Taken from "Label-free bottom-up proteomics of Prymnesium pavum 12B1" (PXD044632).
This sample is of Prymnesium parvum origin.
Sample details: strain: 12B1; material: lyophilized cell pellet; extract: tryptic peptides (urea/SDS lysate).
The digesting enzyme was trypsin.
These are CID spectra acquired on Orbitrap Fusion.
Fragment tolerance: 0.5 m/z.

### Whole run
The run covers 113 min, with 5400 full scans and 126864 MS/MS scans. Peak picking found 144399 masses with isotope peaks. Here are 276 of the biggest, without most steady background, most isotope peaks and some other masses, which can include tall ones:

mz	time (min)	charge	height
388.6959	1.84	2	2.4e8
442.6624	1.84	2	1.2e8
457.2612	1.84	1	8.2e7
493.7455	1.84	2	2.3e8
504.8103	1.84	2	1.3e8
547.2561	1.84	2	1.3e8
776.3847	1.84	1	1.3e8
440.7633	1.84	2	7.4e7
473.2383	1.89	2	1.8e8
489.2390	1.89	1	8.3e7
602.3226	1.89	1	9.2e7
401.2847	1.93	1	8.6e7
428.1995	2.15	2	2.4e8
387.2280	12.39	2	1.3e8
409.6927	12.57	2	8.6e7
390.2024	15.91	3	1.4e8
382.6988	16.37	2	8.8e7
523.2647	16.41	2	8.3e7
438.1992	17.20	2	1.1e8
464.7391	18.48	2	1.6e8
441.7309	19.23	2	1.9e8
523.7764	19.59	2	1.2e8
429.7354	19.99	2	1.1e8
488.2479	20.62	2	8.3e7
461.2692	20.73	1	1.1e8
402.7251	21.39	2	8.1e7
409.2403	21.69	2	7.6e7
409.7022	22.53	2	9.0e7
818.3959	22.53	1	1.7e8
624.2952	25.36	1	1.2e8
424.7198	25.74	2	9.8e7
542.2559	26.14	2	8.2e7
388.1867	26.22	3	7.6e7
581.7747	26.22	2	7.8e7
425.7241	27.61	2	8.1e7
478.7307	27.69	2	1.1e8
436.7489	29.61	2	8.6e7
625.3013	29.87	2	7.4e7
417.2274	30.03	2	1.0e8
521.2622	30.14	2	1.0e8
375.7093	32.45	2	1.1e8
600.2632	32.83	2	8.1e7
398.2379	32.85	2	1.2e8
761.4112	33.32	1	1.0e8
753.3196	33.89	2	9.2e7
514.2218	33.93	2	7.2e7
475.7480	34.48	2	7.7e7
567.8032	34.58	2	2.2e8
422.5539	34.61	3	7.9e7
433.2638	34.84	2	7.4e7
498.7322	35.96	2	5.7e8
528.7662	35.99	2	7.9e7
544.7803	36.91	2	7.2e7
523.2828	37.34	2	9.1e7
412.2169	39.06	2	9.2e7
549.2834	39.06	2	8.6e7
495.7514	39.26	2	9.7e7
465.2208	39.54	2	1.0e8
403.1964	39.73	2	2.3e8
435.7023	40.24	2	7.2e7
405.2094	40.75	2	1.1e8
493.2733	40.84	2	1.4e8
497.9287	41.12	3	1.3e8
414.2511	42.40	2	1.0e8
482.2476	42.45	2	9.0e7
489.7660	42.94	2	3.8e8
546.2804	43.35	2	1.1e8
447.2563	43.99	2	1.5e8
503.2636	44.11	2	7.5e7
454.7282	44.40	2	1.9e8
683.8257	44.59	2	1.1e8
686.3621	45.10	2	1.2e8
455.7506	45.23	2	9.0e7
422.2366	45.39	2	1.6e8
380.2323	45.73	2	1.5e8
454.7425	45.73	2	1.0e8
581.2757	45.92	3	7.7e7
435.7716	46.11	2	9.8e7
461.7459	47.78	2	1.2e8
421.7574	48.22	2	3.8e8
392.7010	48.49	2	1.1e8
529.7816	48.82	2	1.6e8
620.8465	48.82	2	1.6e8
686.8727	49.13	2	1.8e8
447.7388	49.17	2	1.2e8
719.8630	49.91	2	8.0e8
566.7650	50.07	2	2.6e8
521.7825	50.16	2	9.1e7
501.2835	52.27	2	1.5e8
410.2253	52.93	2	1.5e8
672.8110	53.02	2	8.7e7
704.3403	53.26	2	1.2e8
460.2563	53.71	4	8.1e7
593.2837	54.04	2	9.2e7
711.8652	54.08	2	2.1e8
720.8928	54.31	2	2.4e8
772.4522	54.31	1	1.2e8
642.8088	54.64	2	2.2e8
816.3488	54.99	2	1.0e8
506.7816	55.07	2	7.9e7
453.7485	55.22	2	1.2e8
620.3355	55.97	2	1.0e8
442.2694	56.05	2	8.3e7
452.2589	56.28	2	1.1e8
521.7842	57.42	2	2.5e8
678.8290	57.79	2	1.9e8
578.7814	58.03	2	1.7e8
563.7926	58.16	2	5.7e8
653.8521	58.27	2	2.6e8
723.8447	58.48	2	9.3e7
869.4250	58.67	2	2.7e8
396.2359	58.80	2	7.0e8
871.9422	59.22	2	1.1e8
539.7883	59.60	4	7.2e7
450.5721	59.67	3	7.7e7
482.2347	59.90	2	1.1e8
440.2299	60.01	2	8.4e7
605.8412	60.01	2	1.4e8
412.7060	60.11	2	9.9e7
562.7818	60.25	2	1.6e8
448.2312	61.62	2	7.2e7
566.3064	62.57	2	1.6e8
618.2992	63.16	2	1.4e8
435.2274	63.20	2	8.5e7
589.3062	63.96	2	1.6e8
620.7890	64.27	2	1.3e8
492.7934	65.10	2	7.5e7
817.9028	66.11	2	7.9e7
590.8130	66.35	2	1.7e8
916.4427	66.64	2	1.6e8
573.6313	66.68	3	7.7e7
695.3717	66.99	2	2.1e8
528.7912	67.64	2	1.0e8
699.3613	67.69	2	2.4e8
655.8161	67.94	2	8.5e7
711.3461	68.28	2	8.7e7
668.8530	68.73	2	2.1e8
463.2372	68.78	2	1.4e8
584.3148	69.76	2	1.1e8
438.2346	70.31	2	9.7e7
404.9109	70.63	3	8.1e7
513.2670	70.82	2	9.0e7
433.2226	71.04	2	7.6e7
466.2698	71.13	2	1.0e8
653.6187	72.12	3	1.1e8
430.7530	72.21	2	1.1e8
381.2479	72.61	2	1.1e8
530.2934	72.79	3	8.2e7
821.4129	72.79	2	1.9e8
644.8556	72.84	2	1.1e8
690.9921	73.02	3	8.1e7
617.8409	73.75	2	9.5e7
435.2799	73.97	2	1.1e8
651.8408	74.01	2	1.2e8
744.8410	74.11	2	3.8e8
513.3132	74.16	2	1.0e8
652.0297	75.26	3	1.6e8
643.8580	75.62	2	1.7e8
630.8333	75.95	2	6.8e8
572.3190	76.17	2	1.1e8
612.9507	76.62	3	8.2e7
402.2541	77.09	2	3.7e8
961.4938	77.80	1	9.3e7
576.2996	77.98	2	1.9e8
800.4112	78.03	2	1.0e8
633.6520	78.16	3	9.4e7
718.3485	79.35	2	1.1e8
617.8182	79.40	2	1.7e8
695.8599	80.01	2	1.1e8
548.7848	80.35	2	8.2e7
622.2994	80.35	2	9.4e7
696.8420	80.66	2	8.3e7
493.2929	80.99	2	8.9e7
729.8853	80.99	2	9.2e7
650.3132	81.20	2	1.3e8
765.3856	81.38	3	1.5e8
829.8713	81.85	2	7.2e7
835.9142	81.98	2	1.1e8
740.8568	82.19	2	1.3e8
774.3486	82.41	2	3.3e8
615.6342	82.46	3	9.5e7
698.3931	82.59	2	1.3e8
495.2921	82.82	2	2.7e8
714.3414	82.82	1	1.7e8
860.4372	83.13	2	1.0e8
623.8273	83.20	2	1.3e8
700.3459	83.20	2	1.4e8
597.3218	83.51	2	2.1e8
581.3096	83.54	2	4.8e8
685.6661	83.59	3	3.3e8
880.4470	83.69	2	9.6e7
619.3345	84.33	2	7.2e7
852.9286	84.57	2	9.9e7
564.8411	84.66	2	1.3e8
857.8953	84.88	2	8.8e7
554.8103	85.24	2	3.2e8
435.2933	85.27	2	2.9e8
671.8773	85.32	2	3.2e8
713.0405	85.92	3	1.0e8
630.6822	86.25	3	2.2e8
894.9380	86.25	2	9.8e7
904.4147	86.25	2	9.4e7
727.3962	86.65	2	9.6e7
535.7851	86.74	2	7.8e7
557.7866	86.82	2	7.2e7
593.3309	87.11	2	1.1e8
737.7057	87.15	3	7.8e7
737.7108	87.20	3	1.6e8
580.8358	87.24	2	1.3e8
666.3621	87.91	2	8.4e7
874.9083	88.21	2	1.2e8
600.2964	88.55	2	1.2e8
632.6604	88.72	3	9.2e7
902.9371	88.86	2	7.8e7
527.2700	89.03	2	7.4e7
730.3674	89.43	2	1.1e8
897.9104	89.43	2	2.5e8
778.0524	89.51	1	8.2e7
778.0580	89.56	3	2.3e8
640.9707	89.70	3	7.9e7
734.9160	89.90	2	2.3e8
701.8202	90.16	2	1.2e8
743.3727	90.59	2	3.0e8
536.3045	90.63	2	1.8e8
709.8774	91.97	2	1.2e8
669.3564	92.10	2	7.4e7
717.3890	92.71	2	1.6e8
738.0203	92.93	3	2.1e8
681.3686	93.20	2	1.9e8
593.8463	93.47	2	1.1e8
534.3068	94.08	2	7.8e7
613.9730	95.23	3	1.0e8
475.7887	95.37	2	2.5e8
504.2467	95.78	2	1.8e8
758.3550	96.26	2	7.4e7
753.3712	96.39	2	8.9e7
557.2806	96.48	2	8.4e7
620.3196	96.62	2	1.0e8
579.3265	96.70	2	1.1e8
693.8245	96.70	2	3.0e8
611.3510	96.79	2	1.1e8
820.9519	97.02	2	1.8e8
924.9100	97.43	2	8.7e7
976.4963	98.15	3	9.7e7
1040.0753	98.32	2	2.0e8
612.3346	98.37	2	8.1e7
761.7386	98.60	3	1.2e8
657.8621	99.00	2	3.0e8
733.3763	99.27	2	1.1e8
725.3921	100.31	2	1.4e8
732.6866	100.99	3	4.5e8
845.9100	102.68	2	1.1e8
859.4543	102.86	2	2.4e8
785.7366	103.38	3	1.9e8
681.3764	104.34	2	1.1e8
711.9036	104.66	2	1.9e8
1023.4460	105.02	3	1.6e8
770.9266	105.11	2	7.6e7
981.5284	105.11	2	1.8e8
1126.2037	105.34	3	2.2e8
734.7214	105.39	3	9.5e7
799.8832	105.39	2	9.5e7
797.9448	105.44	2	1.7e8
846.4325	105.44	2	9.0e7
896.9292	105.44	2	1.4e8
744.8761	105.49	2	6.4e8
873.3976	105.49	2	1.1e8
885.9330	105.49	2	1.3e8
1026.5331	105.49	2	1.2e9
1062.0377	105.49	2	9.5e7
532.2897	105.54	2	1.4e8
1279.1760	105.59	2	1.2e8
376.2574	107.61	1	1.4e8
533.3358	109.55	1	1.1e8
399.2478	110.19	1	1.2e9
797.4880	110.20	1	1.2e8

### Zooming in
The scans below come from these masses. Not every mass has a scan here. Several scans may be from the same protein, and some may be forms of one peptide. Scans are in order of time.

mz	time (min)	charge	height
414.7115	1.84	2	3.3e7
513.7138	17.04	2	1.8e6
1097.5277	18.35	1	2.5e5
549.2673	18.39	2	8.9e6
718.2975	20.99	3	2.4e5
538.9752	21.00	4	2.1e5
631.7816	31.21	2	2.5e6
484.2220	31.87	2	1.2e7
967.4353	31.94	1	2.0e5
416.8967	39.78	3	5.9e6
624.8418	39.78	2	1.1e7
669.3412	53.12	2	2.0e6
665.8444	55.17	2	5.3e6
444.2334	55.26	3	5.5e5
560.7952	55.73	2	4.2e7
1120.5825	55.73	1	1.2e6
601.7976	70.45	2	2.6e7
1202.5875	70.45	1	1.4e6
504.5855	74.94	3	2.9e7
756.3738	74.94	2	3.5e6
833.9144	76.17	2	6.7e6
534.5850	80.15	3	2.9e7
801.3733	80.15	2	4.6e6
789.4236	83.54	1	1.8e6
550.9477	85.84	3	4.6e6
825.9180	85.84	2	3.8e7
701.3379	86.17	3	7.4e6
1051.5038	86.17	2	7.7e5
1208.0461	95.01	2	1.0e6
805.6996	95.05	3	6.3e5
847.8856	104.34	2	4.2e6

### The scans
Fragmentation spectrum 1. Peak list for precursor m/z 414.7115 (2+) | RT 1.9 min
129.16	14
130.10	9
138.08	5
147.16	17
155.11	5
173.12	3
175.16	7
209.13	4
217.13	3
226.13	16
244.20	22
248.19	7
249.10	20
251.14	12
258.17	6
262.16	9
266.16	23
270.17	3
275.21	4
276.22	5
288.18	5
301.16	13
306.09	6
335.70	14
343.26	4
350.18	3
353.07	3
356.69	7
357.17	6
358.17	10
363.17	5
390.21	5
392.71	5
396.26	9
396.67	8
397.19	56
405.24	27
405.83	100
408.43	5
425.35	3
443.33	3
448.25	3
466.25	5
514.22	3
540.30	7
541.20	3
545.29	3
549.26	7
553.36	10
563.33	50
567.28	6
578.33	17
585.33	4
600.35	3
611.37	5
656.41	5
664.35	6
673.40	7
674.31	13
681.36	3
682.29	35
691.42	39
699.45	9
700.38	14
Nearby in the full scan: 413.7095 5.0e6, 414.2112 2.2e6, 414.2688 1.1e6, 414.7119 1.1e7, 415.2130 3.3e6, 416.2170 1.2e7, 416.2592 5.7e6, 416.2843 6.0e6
Fragment assignments:
147.16: y1 +K
262.16: y2 +D
363.17: y3 +T
563.33: y5 +SL
691.42: y6 +Q
266.16: b2 +HQ
466.25: b4 +SL
567.28: b5 +T
682.29: b6 +D
129.16: y1-H2O
244.20: y2-H2O
545.29: y5-H2O
673.40: y6-H2O
248.19: b2-H2O
249.10: b2-NH3
448.25: b4-H2O
549.26: b5-H2O
664.35: b6-H2O
405.83: precursor-H2O^2+
Sequences that fit:
#1 HQSLTDK	99%
Protein: Histidine kinase/HSP90-like ATPase domain-containing protein (AB1Y20_015933, A0AB34K262)

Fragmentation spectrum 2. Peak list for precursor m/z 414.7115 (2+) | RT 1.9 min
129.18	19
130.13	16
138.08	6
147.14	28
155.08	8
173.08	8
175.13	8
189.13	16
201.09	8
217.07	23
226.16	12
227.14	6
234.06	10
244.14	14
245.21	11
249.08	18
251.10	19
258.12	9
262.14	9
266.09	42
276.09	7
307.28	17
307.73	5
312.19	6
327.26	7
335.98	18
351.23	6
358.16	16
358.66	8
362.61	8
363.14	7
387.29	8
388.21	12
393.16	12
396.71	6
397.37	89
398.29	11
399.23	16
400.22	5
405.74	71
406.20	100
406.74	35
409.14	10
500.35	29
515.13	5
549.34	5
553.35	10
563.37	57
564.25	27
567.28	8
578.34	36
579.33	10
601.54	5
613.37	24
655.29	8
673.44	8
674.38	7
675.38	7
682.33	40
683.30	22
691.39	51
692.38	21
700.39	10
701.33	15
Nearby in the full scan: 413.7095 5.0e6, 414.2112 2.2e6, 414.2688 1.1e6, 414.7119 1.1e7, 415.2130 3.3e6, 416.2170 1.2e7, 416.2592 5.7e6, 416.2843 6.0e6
The same precursor as scan 1 and at about the same time. The peaks in common include that scan's b2, b5, b6, y1, y2, y3, y5 and y6.
Fragment assignments:
147.14: y1 +K
262.14: y2 +D
363.14: y3 +T
563.37: y5 +SL
691.39: y6 +Q
266.09: b2 +HQ
567.28: b5 +SLT
682.33: b6 +D
129.18: y1-H2O
244.14: y2-H2O
249.08: b2-NH3
549.34: b5-H2O
406.20: precursor-H2O^2+
564.25: y5 13C
683.30: b6 13C
692.38: y6 13C
Sequences that fit:
#1 HQSLTDK	99%
Protein: Histidine kinase/HSP90-like ATPase domain-containing protein (AB1Y20_015933, A0AB34K262)

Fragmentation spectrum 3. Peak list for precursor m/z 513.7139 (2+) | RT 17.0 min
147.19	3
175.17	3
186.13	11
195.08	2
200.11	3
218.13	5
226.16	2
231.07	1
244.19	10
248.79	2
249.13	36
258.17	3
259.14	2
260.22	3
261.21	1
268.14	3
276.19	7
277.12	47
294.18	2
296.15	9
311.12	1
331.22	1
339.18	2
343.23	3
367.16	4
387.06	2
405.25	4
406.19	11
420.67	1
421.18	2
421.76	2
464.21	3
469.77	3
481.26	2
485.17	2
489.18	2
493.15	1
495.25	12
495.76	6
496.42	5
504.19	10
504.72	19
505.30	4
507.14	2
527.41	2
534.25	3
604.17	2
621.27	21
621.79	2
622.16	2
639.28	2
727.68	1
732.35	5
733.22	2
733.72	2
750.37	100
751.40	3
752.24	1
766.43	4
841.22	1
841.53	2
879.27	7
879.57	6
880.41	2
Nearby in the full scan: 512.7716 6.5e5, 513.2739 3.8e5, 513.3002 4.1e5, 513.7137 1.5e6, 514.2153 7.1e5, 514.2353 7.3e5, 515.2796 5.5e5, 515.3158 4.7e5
Fragment assignments:
147.19: y1 +K
276.19: y2 +E
405.25: y3 +E
534.25: y4 +E
621.27: y5 +S
750.37: y6 +E
277.12: b2 +FE
406.19: b3 +E
258.17: y2-H2O
732.35: y6-H2O
249.13: a2
504.72: precursor-H2O^2+
Sequences that fit:
#1 FEESEEEK	99%
Protein: Histidine kinase/HSP90-like ATPase domain-containing protein (AB1Y20_015933, A0AB34K262)

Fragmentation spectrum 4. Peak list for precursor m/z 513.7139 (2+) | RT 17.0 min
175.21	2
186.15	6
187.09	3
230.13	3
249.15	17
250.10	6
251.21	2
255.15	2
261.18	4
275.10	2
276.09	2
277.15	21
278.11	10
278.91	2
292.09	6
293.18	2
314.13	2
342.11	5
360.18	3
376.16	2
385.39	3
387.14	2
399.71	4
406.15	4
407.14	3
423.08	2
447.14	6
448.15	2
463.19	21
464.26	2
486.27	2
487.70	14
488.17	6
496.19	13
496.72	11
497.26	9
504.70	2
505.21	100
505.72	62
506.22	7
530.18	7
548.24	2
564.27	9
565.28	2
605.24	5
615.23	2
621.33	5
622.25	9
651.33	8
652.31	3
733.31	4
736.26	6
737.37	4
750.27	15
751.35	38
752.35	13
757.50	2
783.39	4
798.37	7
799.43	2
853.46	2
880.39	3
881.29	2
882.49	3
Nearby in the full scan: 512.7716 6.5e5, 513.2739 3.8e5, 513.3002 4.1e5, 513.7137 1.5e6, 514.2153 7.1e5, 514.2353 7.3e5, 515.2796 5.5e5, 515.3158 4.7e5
The same precursor as scan 3 and at about the same time. The peaks in common include scan 3's b2, b3, y2, y5 and y6.
Fragment assignments:
276.09: y2 +EK
621.33: y5 +SEE
750.27: y6 +E
277.15: b2 +FE
406.15: b3 +E
622.25: b5 +SE
751.35: b6 +E
880.39: b7 +E
249.15: a2
505.21: precursor-H2O^2+
752.35: b6 13C
881.29: b7 13C
Sequences that fit:
#1 FEESEEEK	95%
Protein: Histidine kinase/HSP90-like ATPase domain-containing protein (AB1Y20_015933, A0AB34K262)

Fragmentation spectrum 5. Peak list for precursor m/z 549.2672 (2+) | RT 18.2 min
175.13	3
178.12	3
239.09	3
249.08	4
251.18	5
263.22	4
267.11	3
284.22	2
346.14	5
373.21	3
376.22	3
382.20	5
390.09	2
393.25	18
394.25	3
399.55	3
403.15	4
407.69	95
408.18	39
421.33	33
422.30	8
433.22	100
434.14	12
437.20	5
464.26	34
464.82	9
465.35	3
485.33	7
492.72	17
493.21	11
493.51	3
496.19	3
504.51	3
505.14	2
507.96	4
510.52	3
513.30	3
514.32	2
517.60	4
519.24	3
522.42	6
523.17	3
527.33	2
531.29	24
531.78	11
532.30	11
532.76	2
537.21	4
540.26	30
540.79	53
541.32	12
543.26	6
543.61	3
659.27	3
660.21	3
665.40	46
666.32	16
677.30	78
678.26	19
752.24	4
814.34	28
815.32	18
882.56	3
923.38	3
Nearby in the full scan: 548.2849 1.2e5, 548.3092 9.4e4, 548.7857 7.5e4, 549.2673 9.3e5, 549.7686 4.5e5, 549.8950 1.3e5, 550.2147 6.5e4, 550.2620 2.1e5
Fragment assignments:
175.13: y1 +R
346.14: y3 +GN
433.22: y4 +S
677.30: y6 +ED
814.34: y7 +H
407.69: y7^2+
464.26: y8^2+ +I
492.72: y9^2+ +G
284.22: b3 +LGI
421.33: b4 +H
665.40: b6 +ED
923.38: b9 +SGN
531.29: y5-NH3
659.27: y6-H2O
393.25: a4
540.26: precursor-H2O^2+
422.30: b4 13C
434.14: y4 13C
666.32: b6 13C
678.26: y6 13C
815.32: y7 13C
Sequences that fit:
#1 LGIHEDSGNR	99%
Protein: Histidine kinase/HSP90-like ATPase domain-containing protein (AB1Y20_015933, A0AB34K262)

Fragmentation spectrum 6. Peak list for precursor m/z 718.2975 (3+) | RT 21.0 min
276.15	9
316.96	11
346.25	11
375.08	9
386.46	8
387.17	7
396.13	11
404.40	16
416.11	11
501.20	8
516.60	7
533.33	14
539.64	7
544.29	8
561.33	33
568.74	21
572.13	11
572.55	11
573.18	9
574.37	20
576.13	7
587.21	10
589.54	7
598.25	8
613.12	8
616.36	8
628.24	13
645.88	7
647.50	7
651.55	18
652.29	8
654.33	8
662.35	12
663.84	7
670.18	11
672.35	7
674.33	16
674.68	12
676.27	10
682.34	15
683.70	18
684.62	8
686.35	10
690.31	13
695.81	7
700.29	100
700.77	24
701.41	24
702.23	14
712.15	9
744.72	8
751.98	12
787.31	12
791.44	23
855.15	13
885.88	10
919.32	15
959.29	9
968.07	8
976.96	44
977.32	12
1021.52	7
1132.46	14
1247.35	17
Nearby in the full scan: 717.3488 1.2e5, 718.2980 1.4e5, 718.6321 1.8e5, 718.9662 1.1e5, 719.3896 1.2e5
Fragment assignments:
404.40: y3 +EKK
533.33: y4 +E
662.35: y5 +E
791.44: y6 +E
1021.52: y8 +DD
568.74: y9^2+ +D
683.70: y11^2+ +DD
919.32: y15^2+
976.96: y16^2+ +D
672.35: b6
787.31: b7 +D
1132.46: b10 +DDD
968.07: y16-H2O^2+
654.33: b6-H2O
Sequences that fit:
#1 TVDKEVDDDDDDEEEEKK	99%
Protein: Histidine kinase/HSP90-like ATPase domain-containing protein (AB1Y20_015933, A0AB34K262)

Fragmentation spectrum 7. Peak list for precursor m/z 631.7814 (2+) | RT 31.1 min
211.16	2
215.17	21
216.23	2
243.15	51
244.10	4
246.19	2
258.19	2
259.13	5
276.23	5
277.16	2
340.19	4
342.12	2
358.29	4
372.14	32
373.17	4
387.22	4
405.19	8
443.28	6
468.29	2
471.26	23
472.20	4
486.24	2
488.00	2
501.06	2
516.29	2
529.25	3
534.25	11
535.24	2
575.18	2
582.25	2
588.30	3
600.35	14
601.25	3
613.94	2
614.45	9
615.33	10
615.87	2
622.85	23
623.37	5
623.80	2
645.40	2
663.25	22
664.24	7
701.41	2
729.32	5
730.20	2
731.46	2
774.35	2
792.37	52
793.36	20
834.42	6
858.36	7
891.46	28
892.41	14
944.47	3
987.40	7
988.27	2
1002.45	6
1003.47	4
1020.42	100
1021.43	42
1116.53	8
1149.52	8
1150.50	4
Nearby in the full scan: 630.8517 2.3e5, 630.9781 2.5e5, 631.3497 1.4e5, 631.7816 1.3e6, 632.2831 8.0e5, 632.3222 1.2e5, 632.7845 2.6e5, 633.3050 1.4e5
Fragment assignments:
276.23: y2 +EK
405.19: y3 +E
534.25: y4 +E
663.25: y5 +E
792.37: y6 +E
891.46: y7 +V
1020.42: y8 +E
1149.52: y9 +E
243.15: b2 +IE
372.14: b3 +E
471.26: b4 +V
600.35: b5 +E
729.32: b6 +E
858.36: b7 +E
987.40: b8 +E
1116.53: b9 +E
258.19: y2-H2O
259.13: y2-NH3
387.22: y3-H2O
774.35: y6-H2O
1002.45: y8-H2O
582.25: b5-H2O
215.17: a2
443.28: a4
701.41: a6
622.85: precursor-H2O^2+
373.17: b3 13C
472.20: b4 13C
535.24: y4 13C
601.25: b5 13C
664.24: y5 13C
730.20: b6 13C
793.36: y6 13C
892.41: y7 13C
988.27: b8 13C
1021.43: y8 13C
1150.50: y9 13C
Sequences that fit:
#1 IEEVEEEEEK	99%
Protein: Histidine kinase/HSP90-like ATPase domain-containing protein (AB1Y20_015933, A0AB34K262)

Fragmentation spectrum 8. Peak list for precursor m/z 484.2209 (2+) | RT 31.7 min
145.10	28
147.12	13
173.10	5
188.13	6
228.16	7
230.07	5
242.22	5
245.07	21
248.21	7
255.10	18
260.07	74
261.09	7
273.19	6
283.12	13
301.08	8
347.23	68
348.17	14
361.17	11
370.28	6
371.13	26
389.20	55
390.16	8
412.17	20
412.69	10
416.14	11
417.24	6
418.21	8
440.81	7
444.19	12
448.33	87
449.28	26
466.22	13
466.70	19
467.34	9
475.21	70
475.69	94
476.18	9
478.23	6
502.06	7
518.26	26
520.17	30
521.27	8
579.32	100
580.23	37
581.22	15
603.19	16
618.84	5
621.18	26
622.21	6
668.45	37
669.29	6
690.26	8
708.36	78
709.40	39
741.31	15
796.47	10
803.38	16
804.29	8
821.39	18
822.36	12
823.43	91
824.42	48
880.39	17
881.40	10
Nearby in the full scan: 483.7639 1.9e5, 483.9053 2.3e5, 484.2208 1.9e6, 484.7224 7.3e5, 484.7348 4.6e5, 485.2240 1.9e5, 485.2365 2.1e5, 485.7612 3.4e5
Fragment assignments:
147.12: y1 +K
347.23: y3 +SL
448.33: y4 +T
579.32: y5 +M
708.36: y6 +E
823.43: y7 +D
412.17: y7^2+
880.39: y8 +G
440.81: y8^2+
145.10: b2 +SG
260.07: b3 +D
389.20: b4 +E
520.17: b5 +M
621.18: b6 +T
821.39: b8 +SL
371.13: b4-H2O
502.06: b5-H2O
603.19: b6-H2O
803.38: b8-H2O
361.17: a4
475.69: precursor-H2O^2+
390.16: b4 13C
449.28: y4 13C
521.27: b5 13C
580.23: y5 13C
622.21: b6 13C
709.40: y6 13C
804.29: b8-H2O 13C
822.36: b8 13C
824.42: y7 13C
881.40: y8 13C
Sequences that fit:
#1 SGDEMTSLK	99%
Protein: Histidine kinase/HSP90-like ATPase domain-containing protein (AB1Y20_015933, A0AB34K262)

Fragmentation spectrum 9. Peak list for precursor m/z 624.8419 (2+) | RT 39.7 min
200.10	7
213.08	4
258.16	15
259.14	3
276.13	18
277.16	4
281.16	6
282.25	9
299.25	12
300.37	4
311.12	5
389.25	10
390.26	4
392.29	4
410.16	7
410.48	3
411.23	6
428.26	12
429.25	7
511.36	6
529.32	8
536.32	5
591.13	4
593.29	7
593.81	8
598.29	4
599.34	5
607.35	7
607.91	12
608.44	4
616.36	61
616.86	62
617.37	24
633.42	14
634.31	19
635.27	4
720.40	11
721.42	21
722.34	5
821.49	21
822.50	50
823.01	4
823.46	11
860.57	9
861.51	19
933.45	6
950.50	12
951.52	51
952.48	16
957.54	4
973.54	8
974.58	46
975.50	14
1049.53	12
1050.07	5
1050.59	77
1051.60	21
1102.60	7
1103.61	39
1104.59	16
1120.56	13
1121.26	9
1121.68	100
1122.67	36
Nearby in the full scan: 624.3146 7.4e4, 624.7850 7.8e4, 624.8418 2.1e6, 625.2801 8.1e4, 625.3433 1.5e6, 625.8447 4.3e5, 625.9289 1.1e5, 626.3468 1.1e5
Fragment assignments:
276.13: y2 +EK
389.25: y3 +I
536.32: y4 +F
633.42: y5 +P
720.40: y6 +S
821.49: y7 +T
950.50: y8 +E
1049.53: y9 +V
1120.56: y10 +A
200.10: b2 +KA
299.25: b3 +V
428.26: b4 +E
529.32: b5 +T
860.57: b8 +SPF
973.54: b9 +I
258.16: y2-H2O
933.45: y8-NH3
1103.61: y10-NH3
281.16: b3-H2O
282.25: b3-NH3
410.16: b4-H2O
511.36: b5-H2O
598.29: b6-H2O
599.34: b6-NH3
390.26: y3 13C
1104.59: y10-NH3 13C
Sequences that fit:
#1 KAVETSPFIEK	99%
Protein: Histidine kinase/HSP90-like ATPase domain-containing protein (AB1Y20_015933, A0AB34K262)

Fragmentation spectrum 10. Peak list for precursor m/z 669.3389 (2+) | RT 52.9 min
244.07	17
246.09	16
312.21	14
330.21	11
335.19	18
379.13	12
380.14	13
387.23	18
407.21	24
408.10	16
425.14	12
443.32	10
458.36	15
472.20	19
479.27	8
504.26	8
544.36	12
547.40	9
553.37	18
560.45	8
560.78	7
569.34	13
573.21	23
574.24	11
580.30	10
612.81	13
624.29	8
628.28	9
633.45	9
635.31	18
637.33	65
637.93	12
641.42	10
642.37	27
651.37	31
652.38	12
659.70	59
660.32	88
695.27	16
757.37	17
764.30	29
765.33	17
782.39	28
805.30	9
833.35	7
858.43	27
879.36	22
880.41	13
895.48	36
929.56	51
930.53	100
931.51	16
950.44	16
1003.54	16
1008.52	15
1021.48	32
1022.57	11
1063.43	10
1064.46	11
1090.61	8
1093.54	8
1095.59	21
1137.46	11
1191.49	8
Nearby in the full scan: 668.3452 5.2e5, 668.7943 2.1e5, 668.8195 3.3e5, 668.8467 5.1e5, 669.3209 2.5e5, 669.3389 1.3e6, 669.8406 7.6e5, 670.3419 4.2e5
Fragment assignments:
335.19: y3 +STK
472.20: y4 +H
635.31: y5 +Y
782.39: y6 +M(ox)
895.48: y7 +L
1008.52: y8 +L
1137.46: y9 +E
569.34: y9^2+
612.81: y10^2+ +S
330.21: b3 +LSE
443.32: b4 +L
1003.54: b8
1090.61: b9 +S
1191.49: b10 +T
764.30: y6-H2O
560.45: y9-H2O^2+
312.21: b3-H2O
425.14: b4-H2O
660.32: precursor-H2O^2+
Sequences that fit:
#1 LSELLM(ox)YHSTK	99%
Protein: Histidine kinase/HSP90-like ATPase domain-containing protein (AB1Y20_015933, A0AB34K262)

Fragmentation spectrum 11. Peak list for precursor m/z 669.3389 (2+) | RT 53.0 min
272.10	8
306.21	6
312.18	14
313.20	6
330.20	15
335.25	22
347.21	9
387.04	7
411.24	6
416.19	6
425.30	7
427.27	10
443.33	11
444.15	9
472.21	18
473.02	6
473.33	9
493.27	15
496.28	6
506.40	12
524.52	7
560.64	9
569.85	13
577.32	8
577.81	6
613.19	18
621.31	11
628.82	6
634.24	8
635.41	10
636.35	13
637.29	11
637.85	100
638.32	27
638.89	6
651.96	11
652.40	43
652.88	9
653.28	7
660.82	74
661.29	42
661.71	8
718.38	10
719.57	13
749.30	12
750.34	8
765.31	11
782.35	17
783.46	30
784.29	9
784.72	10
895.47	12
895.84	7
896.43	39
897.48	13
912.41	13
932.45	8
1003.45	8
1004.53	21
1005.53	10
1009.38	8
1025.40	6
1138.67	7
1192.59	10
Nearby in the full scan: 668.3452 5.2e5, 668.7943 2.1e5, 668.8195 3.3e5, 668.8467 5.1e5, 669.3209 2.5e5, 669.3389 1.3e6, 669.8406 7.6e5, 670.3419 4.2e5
The same precursor as scan 10 and at about the same time. The peaks in common include scan 10's b3, b4, b8, y3, y4, y5, y6 and y7.
Fragment assignments:
335.25: y3 +STK
472.21: y4 +H
635.41: y5 +Y
782.35: y6 +M(ox)
895.47: y7 +L
330.20: b3 +LSE
443.33: b4 +L
1003.45: b8
765.31: y6-NH3
312.18: b3-H2O
425.30: b4-H2O
660.82: precursor-H2O^2+
661.29: precursor-NH3^2+
473.02: y4 13C
Sequences that fit:
#1 LSELLM(ox)YHSTK	99%
Protein: Histidine kinase/HSP90-like ATPase domain-containing protein (AB1Y20_015933, A0AB34K262)

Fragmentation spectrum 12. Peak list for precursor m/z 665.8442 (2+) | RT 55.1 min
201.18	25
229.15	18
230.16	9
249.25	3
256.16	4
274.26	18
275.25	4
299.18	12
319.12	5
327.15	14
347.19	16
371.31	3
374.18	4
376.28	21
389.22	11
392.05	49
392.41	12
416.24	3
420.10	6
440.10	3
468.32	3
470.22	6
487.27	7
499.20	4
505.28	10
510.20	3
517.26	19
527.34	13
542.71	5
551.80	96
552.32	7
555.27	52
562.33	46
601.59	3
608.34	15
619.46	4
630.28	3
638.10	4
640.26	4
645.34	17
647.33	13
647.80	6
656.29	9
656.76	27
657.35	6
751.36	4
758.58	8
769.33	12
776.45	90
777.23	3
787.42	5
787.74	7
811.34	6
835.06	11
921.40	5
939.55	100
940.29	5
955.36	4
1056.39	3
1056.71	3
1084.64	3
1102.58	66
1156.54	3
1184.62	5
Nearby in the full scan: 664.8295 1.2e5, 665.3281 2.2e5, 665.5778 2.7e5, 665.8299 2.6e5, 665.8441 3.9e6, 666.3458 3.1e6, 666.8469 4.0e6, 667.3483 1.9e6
Fragment assignments:
275.25: y2 +KK
376.28: y3 +T
505.28: y4 +E
562.33: y5 +G
776.45: y7 +IT
389.22: y7^2+
939.55: y8 +Y
470.22: y8^2+
1102.58: y9 +Y
551.80: y9^2+
608.34: y10^2+ +I
229.15: b2 +DI
392.05: b3 +Y
555.27: b4 +Y
769.33: b6 +IT
955.36: b8 +GE
1056.39: b9 +T
1184.62: b10 +K
487.27: y4-H2O
645.34: y6-H2O
1084.64: y9-H2O
374.18: b3-H2O
751.36: b6-H2O
201.18: a2
527.34: a4
656.76: precursor-H2O^2+
Sequences that fit:
#1 DIYYITGETKK	95%
Protein: Histidine kinase/HSP90-like ATPase domain-containing protein (AB1Y20_015933, A0AB34K262)

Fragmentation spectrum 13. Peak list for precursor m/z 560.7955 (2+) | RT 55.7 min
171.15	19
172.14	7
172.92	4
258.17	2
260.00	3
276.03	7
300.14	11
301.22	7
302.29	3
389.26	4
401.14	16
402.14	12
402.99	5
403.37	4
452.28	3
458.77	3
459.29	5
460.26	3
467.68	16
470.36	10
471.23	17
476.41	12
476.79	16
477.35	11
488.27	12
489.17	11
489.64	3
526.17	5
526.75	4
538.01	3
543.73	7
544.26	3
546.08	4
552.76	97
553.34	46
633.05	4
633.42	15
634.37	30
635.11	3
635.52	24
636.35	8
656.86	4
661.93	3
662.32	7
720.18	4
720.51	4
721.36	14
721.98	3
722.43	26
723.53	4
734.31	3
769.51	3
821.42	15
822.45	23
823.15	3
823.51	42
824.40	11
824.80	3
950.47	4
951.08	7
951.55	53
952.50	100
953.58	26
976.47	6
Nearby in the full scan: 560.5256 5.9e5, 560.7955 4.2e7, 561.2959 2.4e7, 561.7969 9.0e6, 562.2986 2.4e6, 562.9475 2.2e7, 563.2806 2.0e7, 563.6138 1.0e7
Compared with scan 9, the neutral mass is about 128.09 Da lighter. Shared peaks include scan 9's y2, y3, y5, y6, y7 and y8. Shifted by that mass: scan 9's b3 to 171.15 (b2 here), b4 to 300.14 (b3 here), b5 to 401.14 (b4 here).
Fragment assignments:
276.03: y2 +EK
389.26: y3 +I
633.42: y5 +PF
720.51: y6 +S
821.42: y7 +T
950.47: y8 +E
171.15: b2 +AV
300.14: b3 +E
401.14: b4 +T
488.27: b5 +S
258.17: y2-H2O
552.76: precursor-NH3^2+
Sequences that fit:
#1 AVETSPFIEK	99%
Protein: Histidine kinase/HSP90-like ATPase domain-containing protein (AB1Y20_015933, A0AB34K262)

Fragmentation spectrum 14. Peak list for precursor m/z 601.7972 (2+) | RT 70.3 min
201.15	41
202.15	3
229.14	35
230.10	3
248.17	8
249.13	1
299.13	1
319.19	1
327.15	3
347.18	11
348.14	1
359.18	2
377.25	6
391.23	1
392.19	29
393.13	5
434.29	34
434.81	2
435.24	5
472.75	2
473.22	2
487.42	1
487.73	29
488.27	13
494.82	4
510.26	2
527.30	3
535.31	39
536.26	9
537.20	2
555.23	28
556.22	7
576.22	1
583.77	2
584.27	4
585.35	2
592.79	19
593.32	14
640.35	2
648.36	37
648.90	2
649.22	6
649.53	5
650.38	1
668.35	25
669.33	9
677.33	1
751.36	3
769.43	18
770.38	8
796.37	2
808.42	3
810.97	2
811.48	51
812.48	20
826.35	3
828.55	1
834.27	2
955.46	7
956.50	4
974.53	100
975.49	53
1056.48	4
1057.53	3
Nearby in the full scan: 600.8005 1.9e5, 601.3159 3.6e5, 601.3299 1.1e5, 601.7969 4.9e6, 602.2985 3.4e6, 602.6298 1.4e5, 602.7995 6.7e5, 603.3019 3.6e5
Compared with scan 12, the neutral mass is about 128.09 Da lighter. Shared peaks include scan 12's b2, b3, b4, b6, b8 and b9. Moved by the same mass: scan 12's y3 to 248.17 (y2 here), y4 to 377.25 (y3 here), y5 to 434.29 (y4 here), y7 to 648.36 (y6 here), y8 to 811.48 (y7 here).
Fragment assignments:
248.17: y2 +TK
377.25: y3 +E
434.29: y4 +G
535.31: y5 +T
648.36: y6 +I
811.48: y7 +Y
974.53: y8 +Y
487.73: y8^2+
229.14: b2 +DI
392.19: b3 +Y
555.23: b4 +Y
668.35: b5 +I
769.43: b6 +T
826.35: b7 +G
955.46: b8 +E
1056.48: b9 +T
359.18: y3-H2O
751.36: b6-H2O
808.42: b7-H2O
201.15: a2
527.30: a4
592.79: precursor-H2O^2+
393.13: b3 13C
536.26: y5 13C
556.22: b4 13C
669.33: b5 13C
770.38: b6 13C
812.48: y7 13C
975.49: y8 13C
1057.53: b9 13C
Sequences that fit:
#1 DIYYITGETK	99%
Protein: Histidine kinase/HSP90-like ATPase domain-containing protein (AB1Y20_015933, A0AB34K262)

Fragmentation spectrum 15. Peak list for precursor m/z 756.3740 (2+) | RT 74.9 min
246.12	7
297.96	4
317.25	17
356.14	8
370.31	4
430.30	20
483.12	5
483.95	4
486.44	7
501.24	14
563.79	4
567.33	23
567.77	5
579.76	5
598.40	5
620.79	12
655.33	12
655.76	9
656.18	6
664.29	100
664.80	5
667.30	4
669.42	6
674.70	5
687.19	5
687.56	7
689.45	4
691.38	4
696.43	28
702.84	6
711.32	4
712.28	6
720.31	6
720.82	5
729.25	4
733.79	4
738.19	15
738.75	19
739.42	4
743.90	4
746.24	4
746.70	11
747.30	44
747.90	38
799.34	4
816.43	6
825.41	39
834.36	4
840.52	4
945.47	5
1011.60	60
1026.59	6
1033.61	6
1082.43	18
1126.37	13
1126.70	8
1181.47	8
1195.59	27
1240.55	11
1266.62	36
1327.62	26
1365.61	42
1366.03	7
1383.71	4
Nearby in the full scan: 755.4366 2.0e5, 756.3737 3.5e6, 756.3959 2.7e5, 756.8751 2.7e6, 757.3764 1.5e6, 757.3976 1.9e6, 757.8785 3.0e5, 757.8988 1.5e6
Fragment assignments:
246.12: y2 +VK
317.25: y3 +A
430.30: y4 +L
567.33: y5 +H
696.43: y6 +E
825.41: y7 +E
1011.60: y8 +W
1126.37: y9 +D
563.79: y9^2+
1240.55: y10 +N
620.79: y10^2+
1327.62: y11 +S
664.29: y11^2+
720.82: y12^2+ +L
501.24: b5
687.19: b6 +W
816.43: b7 +E
945.47: b8 +E
1082.43: b9 +H
1195.59: b10 +L
1266.62: b11 +A
1365.61: b12 +V
655.33: y11-H2O^2+
483.12: b5-H2O
669.42: b6-H2O
799.34: b7-NH3
747.30: precursor-H2O^2+
Sequences that fit:
#1 ALSNDWEEHLAVK	99%
Protein: Histidine kinase/HSP90-like ATPase domain-containing protein (AB1Y20_015933, A0AB34K262)

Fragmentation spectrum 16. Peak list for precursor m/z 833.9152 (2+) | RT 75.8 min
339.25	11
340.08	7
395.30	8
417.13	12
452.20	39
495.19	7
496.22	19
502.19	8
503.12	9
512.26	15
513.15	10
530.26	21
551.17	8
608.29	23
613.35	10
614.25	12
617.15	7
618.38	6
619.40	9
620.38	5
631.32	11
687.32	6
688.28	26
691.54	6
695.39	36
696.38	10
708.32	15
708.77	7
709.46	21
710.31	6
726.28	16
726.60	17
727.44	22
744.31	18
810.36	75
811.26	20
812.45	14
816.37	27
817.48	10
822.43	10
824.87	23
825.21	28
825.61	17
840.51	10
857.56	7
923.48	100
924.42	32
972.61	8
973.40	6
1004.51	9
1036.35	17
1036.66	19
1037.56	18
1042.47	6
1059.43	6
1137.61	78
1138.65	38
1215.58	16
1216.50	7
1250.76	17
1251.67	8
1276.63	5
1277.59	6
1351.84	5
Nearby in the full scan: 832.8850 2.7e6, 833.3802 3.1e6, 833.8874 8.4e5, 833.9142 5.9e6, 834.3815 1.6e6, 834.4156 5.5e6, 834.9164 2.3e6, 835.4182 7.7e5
Fragment assignments:
395.30: y3 +M(ox)TK
452.20: y4 +G
551.17: y5 +V
608.29: y6 +G
695.39: y7 +S
810.36: y8 +D
923.48: y9 +I
1036.66: y10 +I
1137.61: y11 +T
1250.76: y12 +L
1351.84: y13 +T
417.13: b4
530.26: b5 +L
631.32: b6 +T
744.31: b7 +I
857.56: b8 +I
972.61: b9 +D
1059.43: b10 +S
1215.58: b12 +GV
512.26: b5-H2O
613.35: b6-H2O
614.25: b6-NH3
726.28: b7-H2O
727.44: b7-NH3
840.51: b8-NH3
1042.47: b10-NH3
502.19: a5
825.21: precursor-H2O^2+
696.38: y7 13C
811.26: y8 13C
924.42: y9 13C
1138.65: y11 13C
1216.50: b12 13C
1251.67: y12 13C
Sequences that fit:
#1 SNNTLTIIDSGVGM(ox)TK	99%
Protein: Histidine kinase/HSP90-like ATPase domain-containing protein (AB1Y20_015933, A0AB34K262)

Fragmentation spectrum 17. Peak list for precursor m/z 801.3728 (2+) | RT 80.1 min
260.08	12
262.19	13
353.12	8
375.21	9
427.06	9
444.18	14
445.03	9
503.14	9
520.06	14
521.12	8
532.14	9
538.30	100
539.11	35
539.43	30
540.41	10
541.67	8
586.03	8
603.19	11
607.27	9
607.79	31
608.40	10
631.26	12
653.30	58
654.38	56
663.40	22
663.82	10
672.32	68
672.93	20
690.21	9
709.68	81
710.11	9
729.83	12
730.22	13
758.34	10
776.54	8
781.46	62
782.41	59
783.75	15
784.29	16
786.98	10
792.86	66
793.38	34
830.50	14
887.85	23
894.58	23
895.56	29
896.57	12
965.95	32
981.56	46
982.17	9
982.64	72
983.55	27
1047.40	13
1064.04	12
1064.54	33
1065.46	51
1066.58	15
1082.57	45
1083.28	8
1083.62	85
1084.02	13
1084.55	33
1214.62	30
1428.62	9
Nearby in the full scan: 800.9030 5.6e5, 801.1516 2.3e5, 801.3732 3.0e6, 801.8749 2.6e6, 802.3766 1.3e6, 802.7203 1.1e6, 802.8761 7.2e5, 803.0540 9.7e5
Against scan 8, the neutral mass is about 634.30 Da heavier. The peaks in common include that scan's b3 and b5. Moved by the same mass, divided by the ion's charge: scan 8's y1 to 781.46 (y6 here), y3 to 981.56 (y8 here), y4 to 1082.57 (y9 here), y8^2+ to 758.34 (y13^2+ here).
Fragment assignments:
262.19: y2 +SR
375.21: y3 +I
538.30: y4 +Y
653.30: y5 +D
781.46: y6 +K
894.58: y7 +L
981.56: y8 +S
1082.57: y9 +T
541.67: y9^2+
607.79: y10^2+ +M
672.32: y11^2+ +E
729.83: y12^2+ +D
758.34: y13^2+ +G
260.08: b3 +SGD
520.06: b5 +EM
1064.54: b10
503.14: b5-NH3
603.19: b6-H2O
690.21: b7-H2O
1047.40: b10-NH3
792.86: precursor-H2O^2+
539.11: y4 13C
Sequences that fit:
#1 SGDEMTSLKDYISR	99%
Protein: Histidine kinase/HSP90-like ATPase domain-containing protein (AB1Y20_015933, A0AB34K262)

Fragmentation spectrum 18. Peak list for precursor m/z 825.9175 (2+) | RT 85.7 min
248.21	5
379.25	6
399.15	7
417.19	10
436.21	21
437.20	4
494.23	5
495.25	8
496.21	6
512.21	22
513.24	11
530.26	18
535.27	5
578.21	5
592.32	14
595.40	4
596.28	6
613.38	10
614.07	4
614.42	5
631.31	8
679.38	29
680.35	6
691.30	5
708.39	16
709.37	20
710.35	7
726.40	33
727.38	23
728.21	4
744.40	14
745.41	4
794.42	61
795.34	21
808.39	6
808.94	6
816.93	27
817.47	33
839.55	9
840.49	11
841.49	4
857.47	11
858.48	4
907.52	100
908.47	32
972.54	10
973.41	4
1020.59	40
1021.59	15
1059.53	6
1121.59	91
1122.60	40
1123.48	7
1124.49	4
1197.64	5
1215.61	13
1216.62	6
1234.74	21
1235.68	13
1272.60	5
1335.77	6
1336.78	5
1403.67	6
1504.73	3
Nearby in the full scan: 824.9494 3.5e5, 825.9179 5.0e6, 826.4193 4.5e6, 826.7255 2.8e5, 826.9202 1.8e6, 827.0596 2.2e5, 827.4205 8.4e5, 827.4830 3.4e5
Compared with scan 16, this peptide measures about 16.00 Da lighter. Shared peaks include that scan's b4, b5, b6, b7, b8, b9, b10 and b12. Shifted by that mass: that scan's y3 to 379.25, y4 to 436.21, y5 to 535.27, y6 to 592.32, y7 to 679.38.
Fragment assignments:
248.21: y2 +TK
379.25: y3 +M
436.21: y4 +G
535.27: y5 +V
592.32: y6 +G
679.38: y7 +S
794.42: y8 +D
907.52: y9 +I
1020.59: y10 +I
1121.59: y11 +T
1234.74: y12 +L
1335.77: y13 +T
417.19: b4
530.26: b5 +L
631.31: b6 +T
744.40: b7 +I
857.47: b8 +I
972.54: b9 +D
1059.53: b10 +S
1215.61: b12 +GV
1272.60: b13 +G
1403.67: b14 +M
1504.73: b15 +T
399.15: b4-H2O
512.21: b5-H2O
613.38: b6-H2O
726.40: b7-H2O
839.55: b8-H2O
840.49: b8-NH3
1197.64: b12-H2O
816.93: precursor-H2O^2+
437.20: y4 13C
680.35: y7 13C
745.41: b7 13C
795.34: y8 13C
841.49: b8-NH3 13C
858.48: b8 13C
908.47: y9 13C
973.41: b9 13C
1021.59: y10 13C
1122.60: y11 13C
1235.68: y12 13C
1336.78: y13 13C
Sequences that fit:
#1 SNNTLTIIDSGVGMTK	99%
Protein: Histidine kinase/HSP90-like ATPase domain-containing protein (AB1Y20_015933, A0AB34K262)

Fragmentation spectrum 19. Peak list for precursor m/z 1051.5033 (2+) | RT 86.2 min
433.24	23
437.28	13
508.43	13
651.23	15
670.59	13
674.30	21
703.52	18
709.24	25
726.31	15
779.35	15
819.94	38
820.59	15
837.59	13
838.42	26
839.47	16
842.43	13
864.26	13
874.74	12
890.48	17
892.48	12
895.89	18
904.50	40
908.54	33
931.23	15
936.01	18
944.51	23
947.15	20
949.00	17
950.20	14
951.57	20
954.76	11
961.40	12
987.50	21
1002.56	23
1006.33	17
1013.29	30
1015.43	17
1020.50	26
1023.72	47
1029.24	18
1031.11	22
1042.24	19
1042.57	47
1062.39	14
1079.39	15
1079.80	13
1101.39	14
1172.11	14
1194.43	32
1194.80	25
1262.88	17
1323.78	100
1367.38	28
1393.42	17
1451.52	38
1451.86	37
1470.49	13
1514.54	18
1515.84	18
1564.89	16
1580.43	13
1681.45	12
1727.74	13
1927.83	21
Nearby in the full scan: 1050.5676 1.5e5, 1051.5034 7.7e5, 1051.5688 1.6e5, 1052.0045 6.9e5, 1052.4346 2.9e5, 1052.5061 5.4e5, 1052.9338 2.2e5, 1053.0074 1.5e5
Fragment assignments:
433.24: y3 +EER
709.24: y5 +YL
838.42: y6 +E
951.57: y7 +L
1079.39: y8 +Q
1194.43: y9 +D
1323.78: y10 +E
1451.52: y11 +K
726.31: y11^2+
1564.89: y12 +L
1727.74: y13 +Y
944.51: y14^2+ +C(cam)
651.23: b5
779.35: b6 +K
908.54: b7 +E
1023.72: b8 +D
1927.83: b15
890.48: b7-H2O
1042.57: precursor-H2O^2+
839.47: y6 13C
Sequences that fit:
#1 ITC(cam)YLKEDQLEYLEER	99%
Protein: Histidine kinase/HSP90-like ATPase domain-containing protein (AB1Y20_015933, A0AB34K262)

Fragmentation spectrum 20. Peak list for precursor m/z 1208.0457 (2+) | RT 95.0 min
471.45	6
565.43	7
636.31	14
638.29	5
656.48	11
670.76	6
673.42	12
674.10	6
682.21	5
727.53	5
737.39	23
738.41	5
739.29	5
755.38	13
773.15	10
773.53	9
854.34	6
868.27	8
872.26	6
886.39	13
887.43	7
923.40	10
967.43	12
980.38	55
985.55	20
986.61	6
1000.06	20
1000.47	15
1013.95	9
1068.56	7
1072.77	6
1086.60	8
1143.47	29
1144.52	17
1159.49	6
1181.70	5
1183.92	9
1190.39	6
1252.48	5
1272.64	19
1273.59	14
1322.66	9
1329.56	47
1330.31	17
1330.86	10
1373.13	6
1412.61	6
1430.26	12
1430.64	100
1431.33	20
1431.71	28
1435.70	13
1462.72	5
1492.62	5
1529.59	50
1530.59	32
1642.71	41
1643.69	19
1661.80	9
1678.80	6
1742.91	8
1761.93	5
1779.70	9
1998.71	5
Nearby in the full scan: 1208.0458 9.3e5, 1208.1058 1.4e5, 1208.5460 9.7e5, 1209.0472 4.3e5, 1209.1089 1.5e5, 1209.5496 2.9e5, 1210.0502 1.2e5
Fragment assignments:
565.43: y4
636.31: y5 +A
737.39: y6 +T
923.40: y7 +W
980.38: y8 +G
1143.47: y9 +Y
1329.56: y11 +GE
1430.64: y12 +T
1529.59: y13 +V
1642.71: y14 +L
1998.71: y17 +PC(cam)V
1000.06: y17^2+
674.10: b6
773.15: b7 +V
886.39: b8 +L
985.55: b9 +V
1086.60: b10 +T
1435.70: b13 +GEY
1492.62: b14 +G
1678.80: b15 +W
1779.70: b16 +T
1412.61: y12-H2O
755.38: b7-H2O
868.27: b8-H2O
967.43: b9-H2O
1068.56: b10-H2O
1761.93: b16-H2O
656.48: y11-H2O^2+ or b6-H2O
1272.64: b12 or y10
738.41: y6 13C
887.43: b8 13C
986.61: b9 13C
1144.52: y9 13C
1530.59: y13 13C
1643.69: y14 13C
Sequences that fit:
#1 ISESPC(cam)VLVTGEYGWTANM(ox)ER	99%
Protein: Histidine kinase/HSP90-like ATPase domain-containing protein (AB1Y20_015933, A0AB34K262)

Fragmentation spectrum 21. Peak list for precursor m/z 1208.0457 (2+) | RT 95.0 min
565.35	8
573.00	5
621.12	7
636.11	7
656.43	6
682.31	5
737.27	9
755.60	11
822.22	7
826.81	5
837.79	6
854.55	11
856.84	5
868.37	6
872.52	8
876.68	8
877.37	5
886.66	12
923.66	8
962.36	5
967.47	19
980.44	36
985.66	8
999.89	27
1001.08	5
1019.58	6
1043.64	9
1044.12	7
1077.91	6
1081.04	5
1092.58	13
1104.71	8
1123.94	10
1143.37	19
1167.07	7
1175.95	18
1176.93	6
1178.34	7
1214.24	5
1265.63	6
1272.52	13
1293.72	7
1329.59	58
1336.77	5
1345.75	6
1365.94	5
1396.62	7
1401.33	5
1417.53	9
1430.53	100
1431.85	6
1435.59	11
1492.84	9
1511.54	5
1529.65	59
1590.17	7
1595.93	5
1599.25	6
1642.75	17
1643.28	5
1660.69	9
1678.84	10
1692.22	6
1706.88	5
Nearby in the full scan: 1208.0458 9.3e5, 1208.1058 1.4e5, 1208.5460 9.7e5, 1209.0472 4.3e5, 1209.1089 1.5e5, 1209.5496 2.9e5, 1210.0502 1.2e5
The same precursor as scan 20 and at about the same time. Shared peaks include that scan's y5, y6, y8, y11, y12, y13, y14 and y17^2+.
Fragment assignments:
565.35: y4
636.11: y5 +A
737.27: y6 +T
980.44: y8 +GW
1329.59: y11 +GEY
1430.53: y12 +T
1529.65: y13 +V
1642.75: y14 +L
999.89: y17^2+ +PC(cam)V
1043.64: y18^2+ +S
886.66: b8
985.66: b9 +V
1435.59: b13
1492.84: b14 +G
1678.84: b15 +W
962.36: y8-H2O
1511.54: y13-H2O
868.37: b8-H2O
967.47: b9-H2O
1417.53: b13-H2O
1660.69: b15-H2O
1143.37: y9 or b11
1272.52: y10 or b12
Sequences that fit:
#1 ISESPC(cam)VLVTGEYGWTANM(ox)ER	99%
Protein: Histidine kinase/HSP90-like ATPase domain-containing protein (AB1Y20_015933, A0AB34K262)

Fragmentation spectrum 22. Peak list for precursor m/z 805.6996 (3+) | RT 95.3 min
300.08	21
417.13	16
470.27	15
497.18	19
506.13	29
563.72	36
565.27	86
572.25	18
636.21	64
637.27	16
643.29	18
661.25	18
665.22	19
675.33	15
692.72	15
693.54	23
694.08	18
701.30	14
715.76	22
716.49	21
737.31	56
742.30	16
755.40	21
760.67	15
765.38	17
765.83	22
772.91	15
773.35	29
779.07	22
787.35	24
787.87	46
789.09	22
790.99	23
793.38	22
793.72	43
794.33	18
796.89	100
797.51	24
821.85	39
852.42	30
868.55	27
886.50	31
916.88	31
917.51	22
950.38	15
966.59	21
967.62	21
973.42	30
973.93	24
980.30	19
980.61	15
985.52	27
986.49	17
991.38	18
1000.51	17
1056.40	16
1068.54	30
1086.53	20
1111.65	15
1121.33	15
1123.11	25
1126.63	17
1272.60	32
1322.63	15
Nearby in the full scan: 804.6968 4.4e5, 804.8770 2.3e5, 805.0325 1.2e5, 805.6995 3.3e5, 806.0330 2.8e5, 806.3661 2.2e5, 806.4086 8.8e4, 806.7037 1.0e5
The same neutral mass as scan 20, in a different charge state and at about the same time. Recurring here: that scan's b7, b8, b9, b10, y4, y5, y6 and y8.
Fragment assignments:
565.27: y4
636.21: y5 +A
737.31: y6 +T
980.30: y8 +GW
665.22: y11^2+ +GEY
715.76: y12^2+ +T
765.83: y13^2+ +V
821.85: y14^2+ +L
417.13: b4
773.35: b7 +PC(cam)V
886.50: b8 +L
985.52: b9 +V
1086.53: b10 +T
1056.40: b19^2+
1121.33: b20^2+ +E
755.40: b7-H2O
1068.54: b10-H2O
916.88: b17-H2O^2+
973.93: b18-H2O^2+
572.25: b11^2+ or y9^2+
1272.60: b12 or y10
637.27: y5 13C
986.49: b9 13C
Sequences that fit:
#1 ISESPC(cam)VLVTGEYGWTANM(ox)ER	99%
Protein: Histidine kinase/HSP90-like ATPase domain-containing protein (AB1Y20_015933, A0AB34K262)

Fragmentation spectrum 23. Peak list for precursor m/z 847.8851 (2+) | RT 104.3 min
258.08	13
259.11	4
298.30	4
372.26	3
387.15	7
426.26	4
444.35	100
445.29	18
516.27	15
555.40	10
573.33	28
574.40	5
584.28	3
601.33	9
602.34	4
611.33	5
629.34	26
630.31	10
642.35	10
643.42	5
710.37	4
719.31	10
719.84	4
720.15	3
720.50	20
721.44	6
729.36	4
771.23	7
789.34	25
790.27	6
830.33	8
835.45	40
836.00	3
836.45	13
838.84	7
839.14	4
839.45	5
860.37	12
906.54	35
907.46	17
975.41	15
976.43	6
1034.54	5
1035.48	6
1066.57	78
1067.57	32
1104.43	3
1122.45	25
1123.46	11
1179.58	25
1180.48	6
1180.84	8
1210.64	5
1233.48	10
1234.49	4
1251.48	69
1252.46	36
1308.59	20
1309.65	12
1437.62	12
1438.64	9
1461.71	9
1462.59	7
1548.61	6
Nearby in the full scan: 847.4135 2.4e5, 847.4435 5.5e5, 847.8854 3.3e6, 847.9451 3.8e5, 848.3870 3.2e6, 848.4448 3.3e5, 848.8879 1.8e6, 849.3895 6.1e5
Fragment assignments:
444.35: y4
573.33: y5 +E
720.50: y6 +F
835.45: y7 +D
906.54: y8 +A
1066.57: y9 +C(cam)
1179.58: y10 +L
1308.59: y11 +E
1437.62: y12 +E
719.31: y12^2+
258.08: b2 +AW
387.15: b3 +E
516.27: b4 +E
629.34: b5 +L
789.34: b6 +C(cam)
860.37: b7 +A
975.41: b8 +D
1122.45: b9 +F
1251.48: b10 +E
1461.71: b12 +PL
1548.61: b13 +S
426.26: y4-H2O
555.40: y5-H2O
710.37: y12-H2O^2+
611.33: b5-H2O
771.23: b6-H2O
1104.43: b9-H2O
1233.48: b10-H2O
601.33: a5
838.84: precursor-H2O^2+
445.29: y4 13C
574.40: y5 13C
630.31: b5 13C
721.44: y6 13C
790.27: b6 13C
907.46: y8 13C
976.43: b8 13C
1067.57: y9 13C
1123.46: b9 13C
1180.48: y10 13C
1234.49: b10-H2O 13C
1252.46: b10 13C
1309.65: y11 13C
1438.64: y12 13C
1462.59: b12 13C
Sequences that fit:
#1 AWEELC(cam)ADFEPLSK	99%
Protein: Histidine kinase/HSP90-like ATPase domain-containing protein (AB1Y20_015933, A0AB34K262)

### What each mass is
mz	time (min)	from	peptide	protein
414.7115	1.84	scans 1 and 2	HQSLTDK	Histidine kinase/HSP90-like ATPase domain-containing protein (A0AB34K262)
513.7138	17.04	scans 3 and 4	FEESEEEK	Histidine kinase/HSP90-like ATPase domain-containing protein (A0AB34K262)
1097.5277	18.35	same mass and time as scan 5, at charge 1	LGIHEDSGNR	Histidine kinase/HSP90-like ATPase domain-containing protein (A0AB34K262)
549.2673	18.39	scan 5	LGIHEDSGNR	Histidine kinase/HSP90-like ATPase domain-containing protein (A0AB34K262)
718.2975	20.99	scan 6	TVDKEVDDDDDDEEEEKK	Histidine kinase/HSP90-like ATPase domain-containing protein (A0AB34K262)
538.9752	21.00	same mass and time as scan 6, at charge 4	TVDKEVDDDDDDEEEEKK	Histidine kinase/HSP90-like ATPase domain-containing protein (A0AB34K262)
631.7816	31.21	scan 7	IEEVEEEEEK	Histidine kinase/HSP90-like ATPase domain-containing protein (A0AB34K262)
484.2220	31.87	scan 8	SGDEMTSLK	Histidine kinase/HSP90-like ATPase domain-containing protein (A0AB34K262)
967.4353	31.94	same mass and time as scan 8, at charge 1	SGDEMTSLK	Histidine kinase/HSP90-like ATPase domain-containing protein (A0AB34K262)
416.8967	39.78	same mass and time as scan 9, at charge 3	KAVETSPFIEK	Histidine kinase/HSP90-like ATPase domain-containing protein (A0AB34K262)
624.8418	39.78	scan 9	KAVETSPFIEK	Histidine kinase/HSP90-like ATPase domain-containing protein (A0AB34K262)
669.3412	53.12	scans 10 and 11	LSELLM(ox)YHSTK	Histidine kinase/HSP90-like ATPase domain-containing protein (A0AB34K262)
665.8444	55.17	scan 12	DIYYITGETKK	Histidine kinase/HSP90-like ATPase domain-containing protein (A0AB34K262)
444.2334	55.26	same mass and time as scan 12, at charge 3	DIYYITGETKK	Histidine kinase/HSP90-like ATPase domain-containing protein (A0AB34K262)
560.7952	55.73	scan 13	AVETSPFIEK	Histidine kinase/HSP90-like ATPase domain-containing protein (A0AB34K262)
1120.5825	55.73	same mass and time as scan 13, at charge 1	AVETSPFIEK	Histidine kinase/HSP90-like ATPase domain-containing protein (A0AB34K262)
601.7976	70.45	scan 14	DIYYITGETK	Histidine kinase/HSP90-like ATPase domain-containing protein (A0AB34K262)
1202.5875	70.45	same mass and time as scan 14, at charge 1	DIYYITGETK	Histidine kinase/HSP90-like ATPase domain-containing protein (A0AB34K262)
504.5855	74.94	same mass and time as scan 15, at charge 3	ALSNDWEEHLAVK	Histidine kinase/HSP90-like ATPase domain-containing protein (A0AB34K262)
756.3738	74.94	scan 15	ALSNDWEEHLAVK	Histidine kinase/HSP90-like ATPase domain-containing protein (A0AB34K262)
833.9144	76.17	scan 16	SNNTLTIIDSGVGM(ox)TK	Histidine kinase/HSP90-like ATPase domain-containing protein (A0AB34K262)
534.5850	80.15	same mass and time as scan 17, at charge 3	SGDEMTSLKDYISR	Histidine kinase/HSP90-like ATPase domain-containing protein (A0AB34K262)
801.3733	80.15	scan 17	SGDEMTSLKDYISR	Histidine kinase/HSP90-like ATPase domain-containing protein (A0AB34K262)
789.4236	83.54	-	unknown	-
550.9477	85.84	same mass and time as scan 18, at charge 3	SNNTLTIIDSGVGMTK	Histidine kinase/HSP90-like ATPase domain-containing protein (A0AB34K262)
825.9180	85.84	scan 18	SNNTLTIIDSGVGMTK	Histidine kinase/HSP90-like ATPase domain-containing protein (A0AB34K262)
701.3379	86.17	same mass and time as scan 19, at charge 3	ITC(cam)YLKEDQLEYLEER	Histidine kinase/HSP90-like ATPase domain-containing protein (A0AB34K262)
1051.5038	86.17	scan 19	ITC(cam)YLKEDQLEYLEER	Histidine kinase/HSP90-like ATPase domain-containing protein (A0AB34K262)
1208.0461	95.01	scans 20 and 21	ISESPC(cam)VLVTGEYGWTANM(ox)ER	Histidine kinase/HSP90-like ATPase domain-containing protein (A0AB34K262)
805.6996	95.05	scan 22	ISESPC(cam)VLVTGEYGWTANM(ox)ER	Histidine kinase/HSP90-like ATPase domain-containing protein (A0AB34K262)
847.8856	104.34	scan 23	AWEELC(cam)ADFEPLSK	Histidine kinase/HSP90-like ATPase domain-containing protein (A0AB34K262)

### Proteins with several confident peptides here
- Scans 1, 2, 3, 4, 5, 6, 7, 8, 9, 10, 11, 12, 13, 14, 15, 16, 17, 18, 19, 20, 21, 22 and 23: 17 peptides of Histidine kinase/HSP90-like ATPase domain-containing protein (AB1Y20_015933, A0AB34K262). These scans cover residues 49-55, 73-88, 185-200, 224-241, 251-260, 304-316, 437-446, 449-473, 480-500, 541-548, 550-563 and 582-602 of its 717 residues.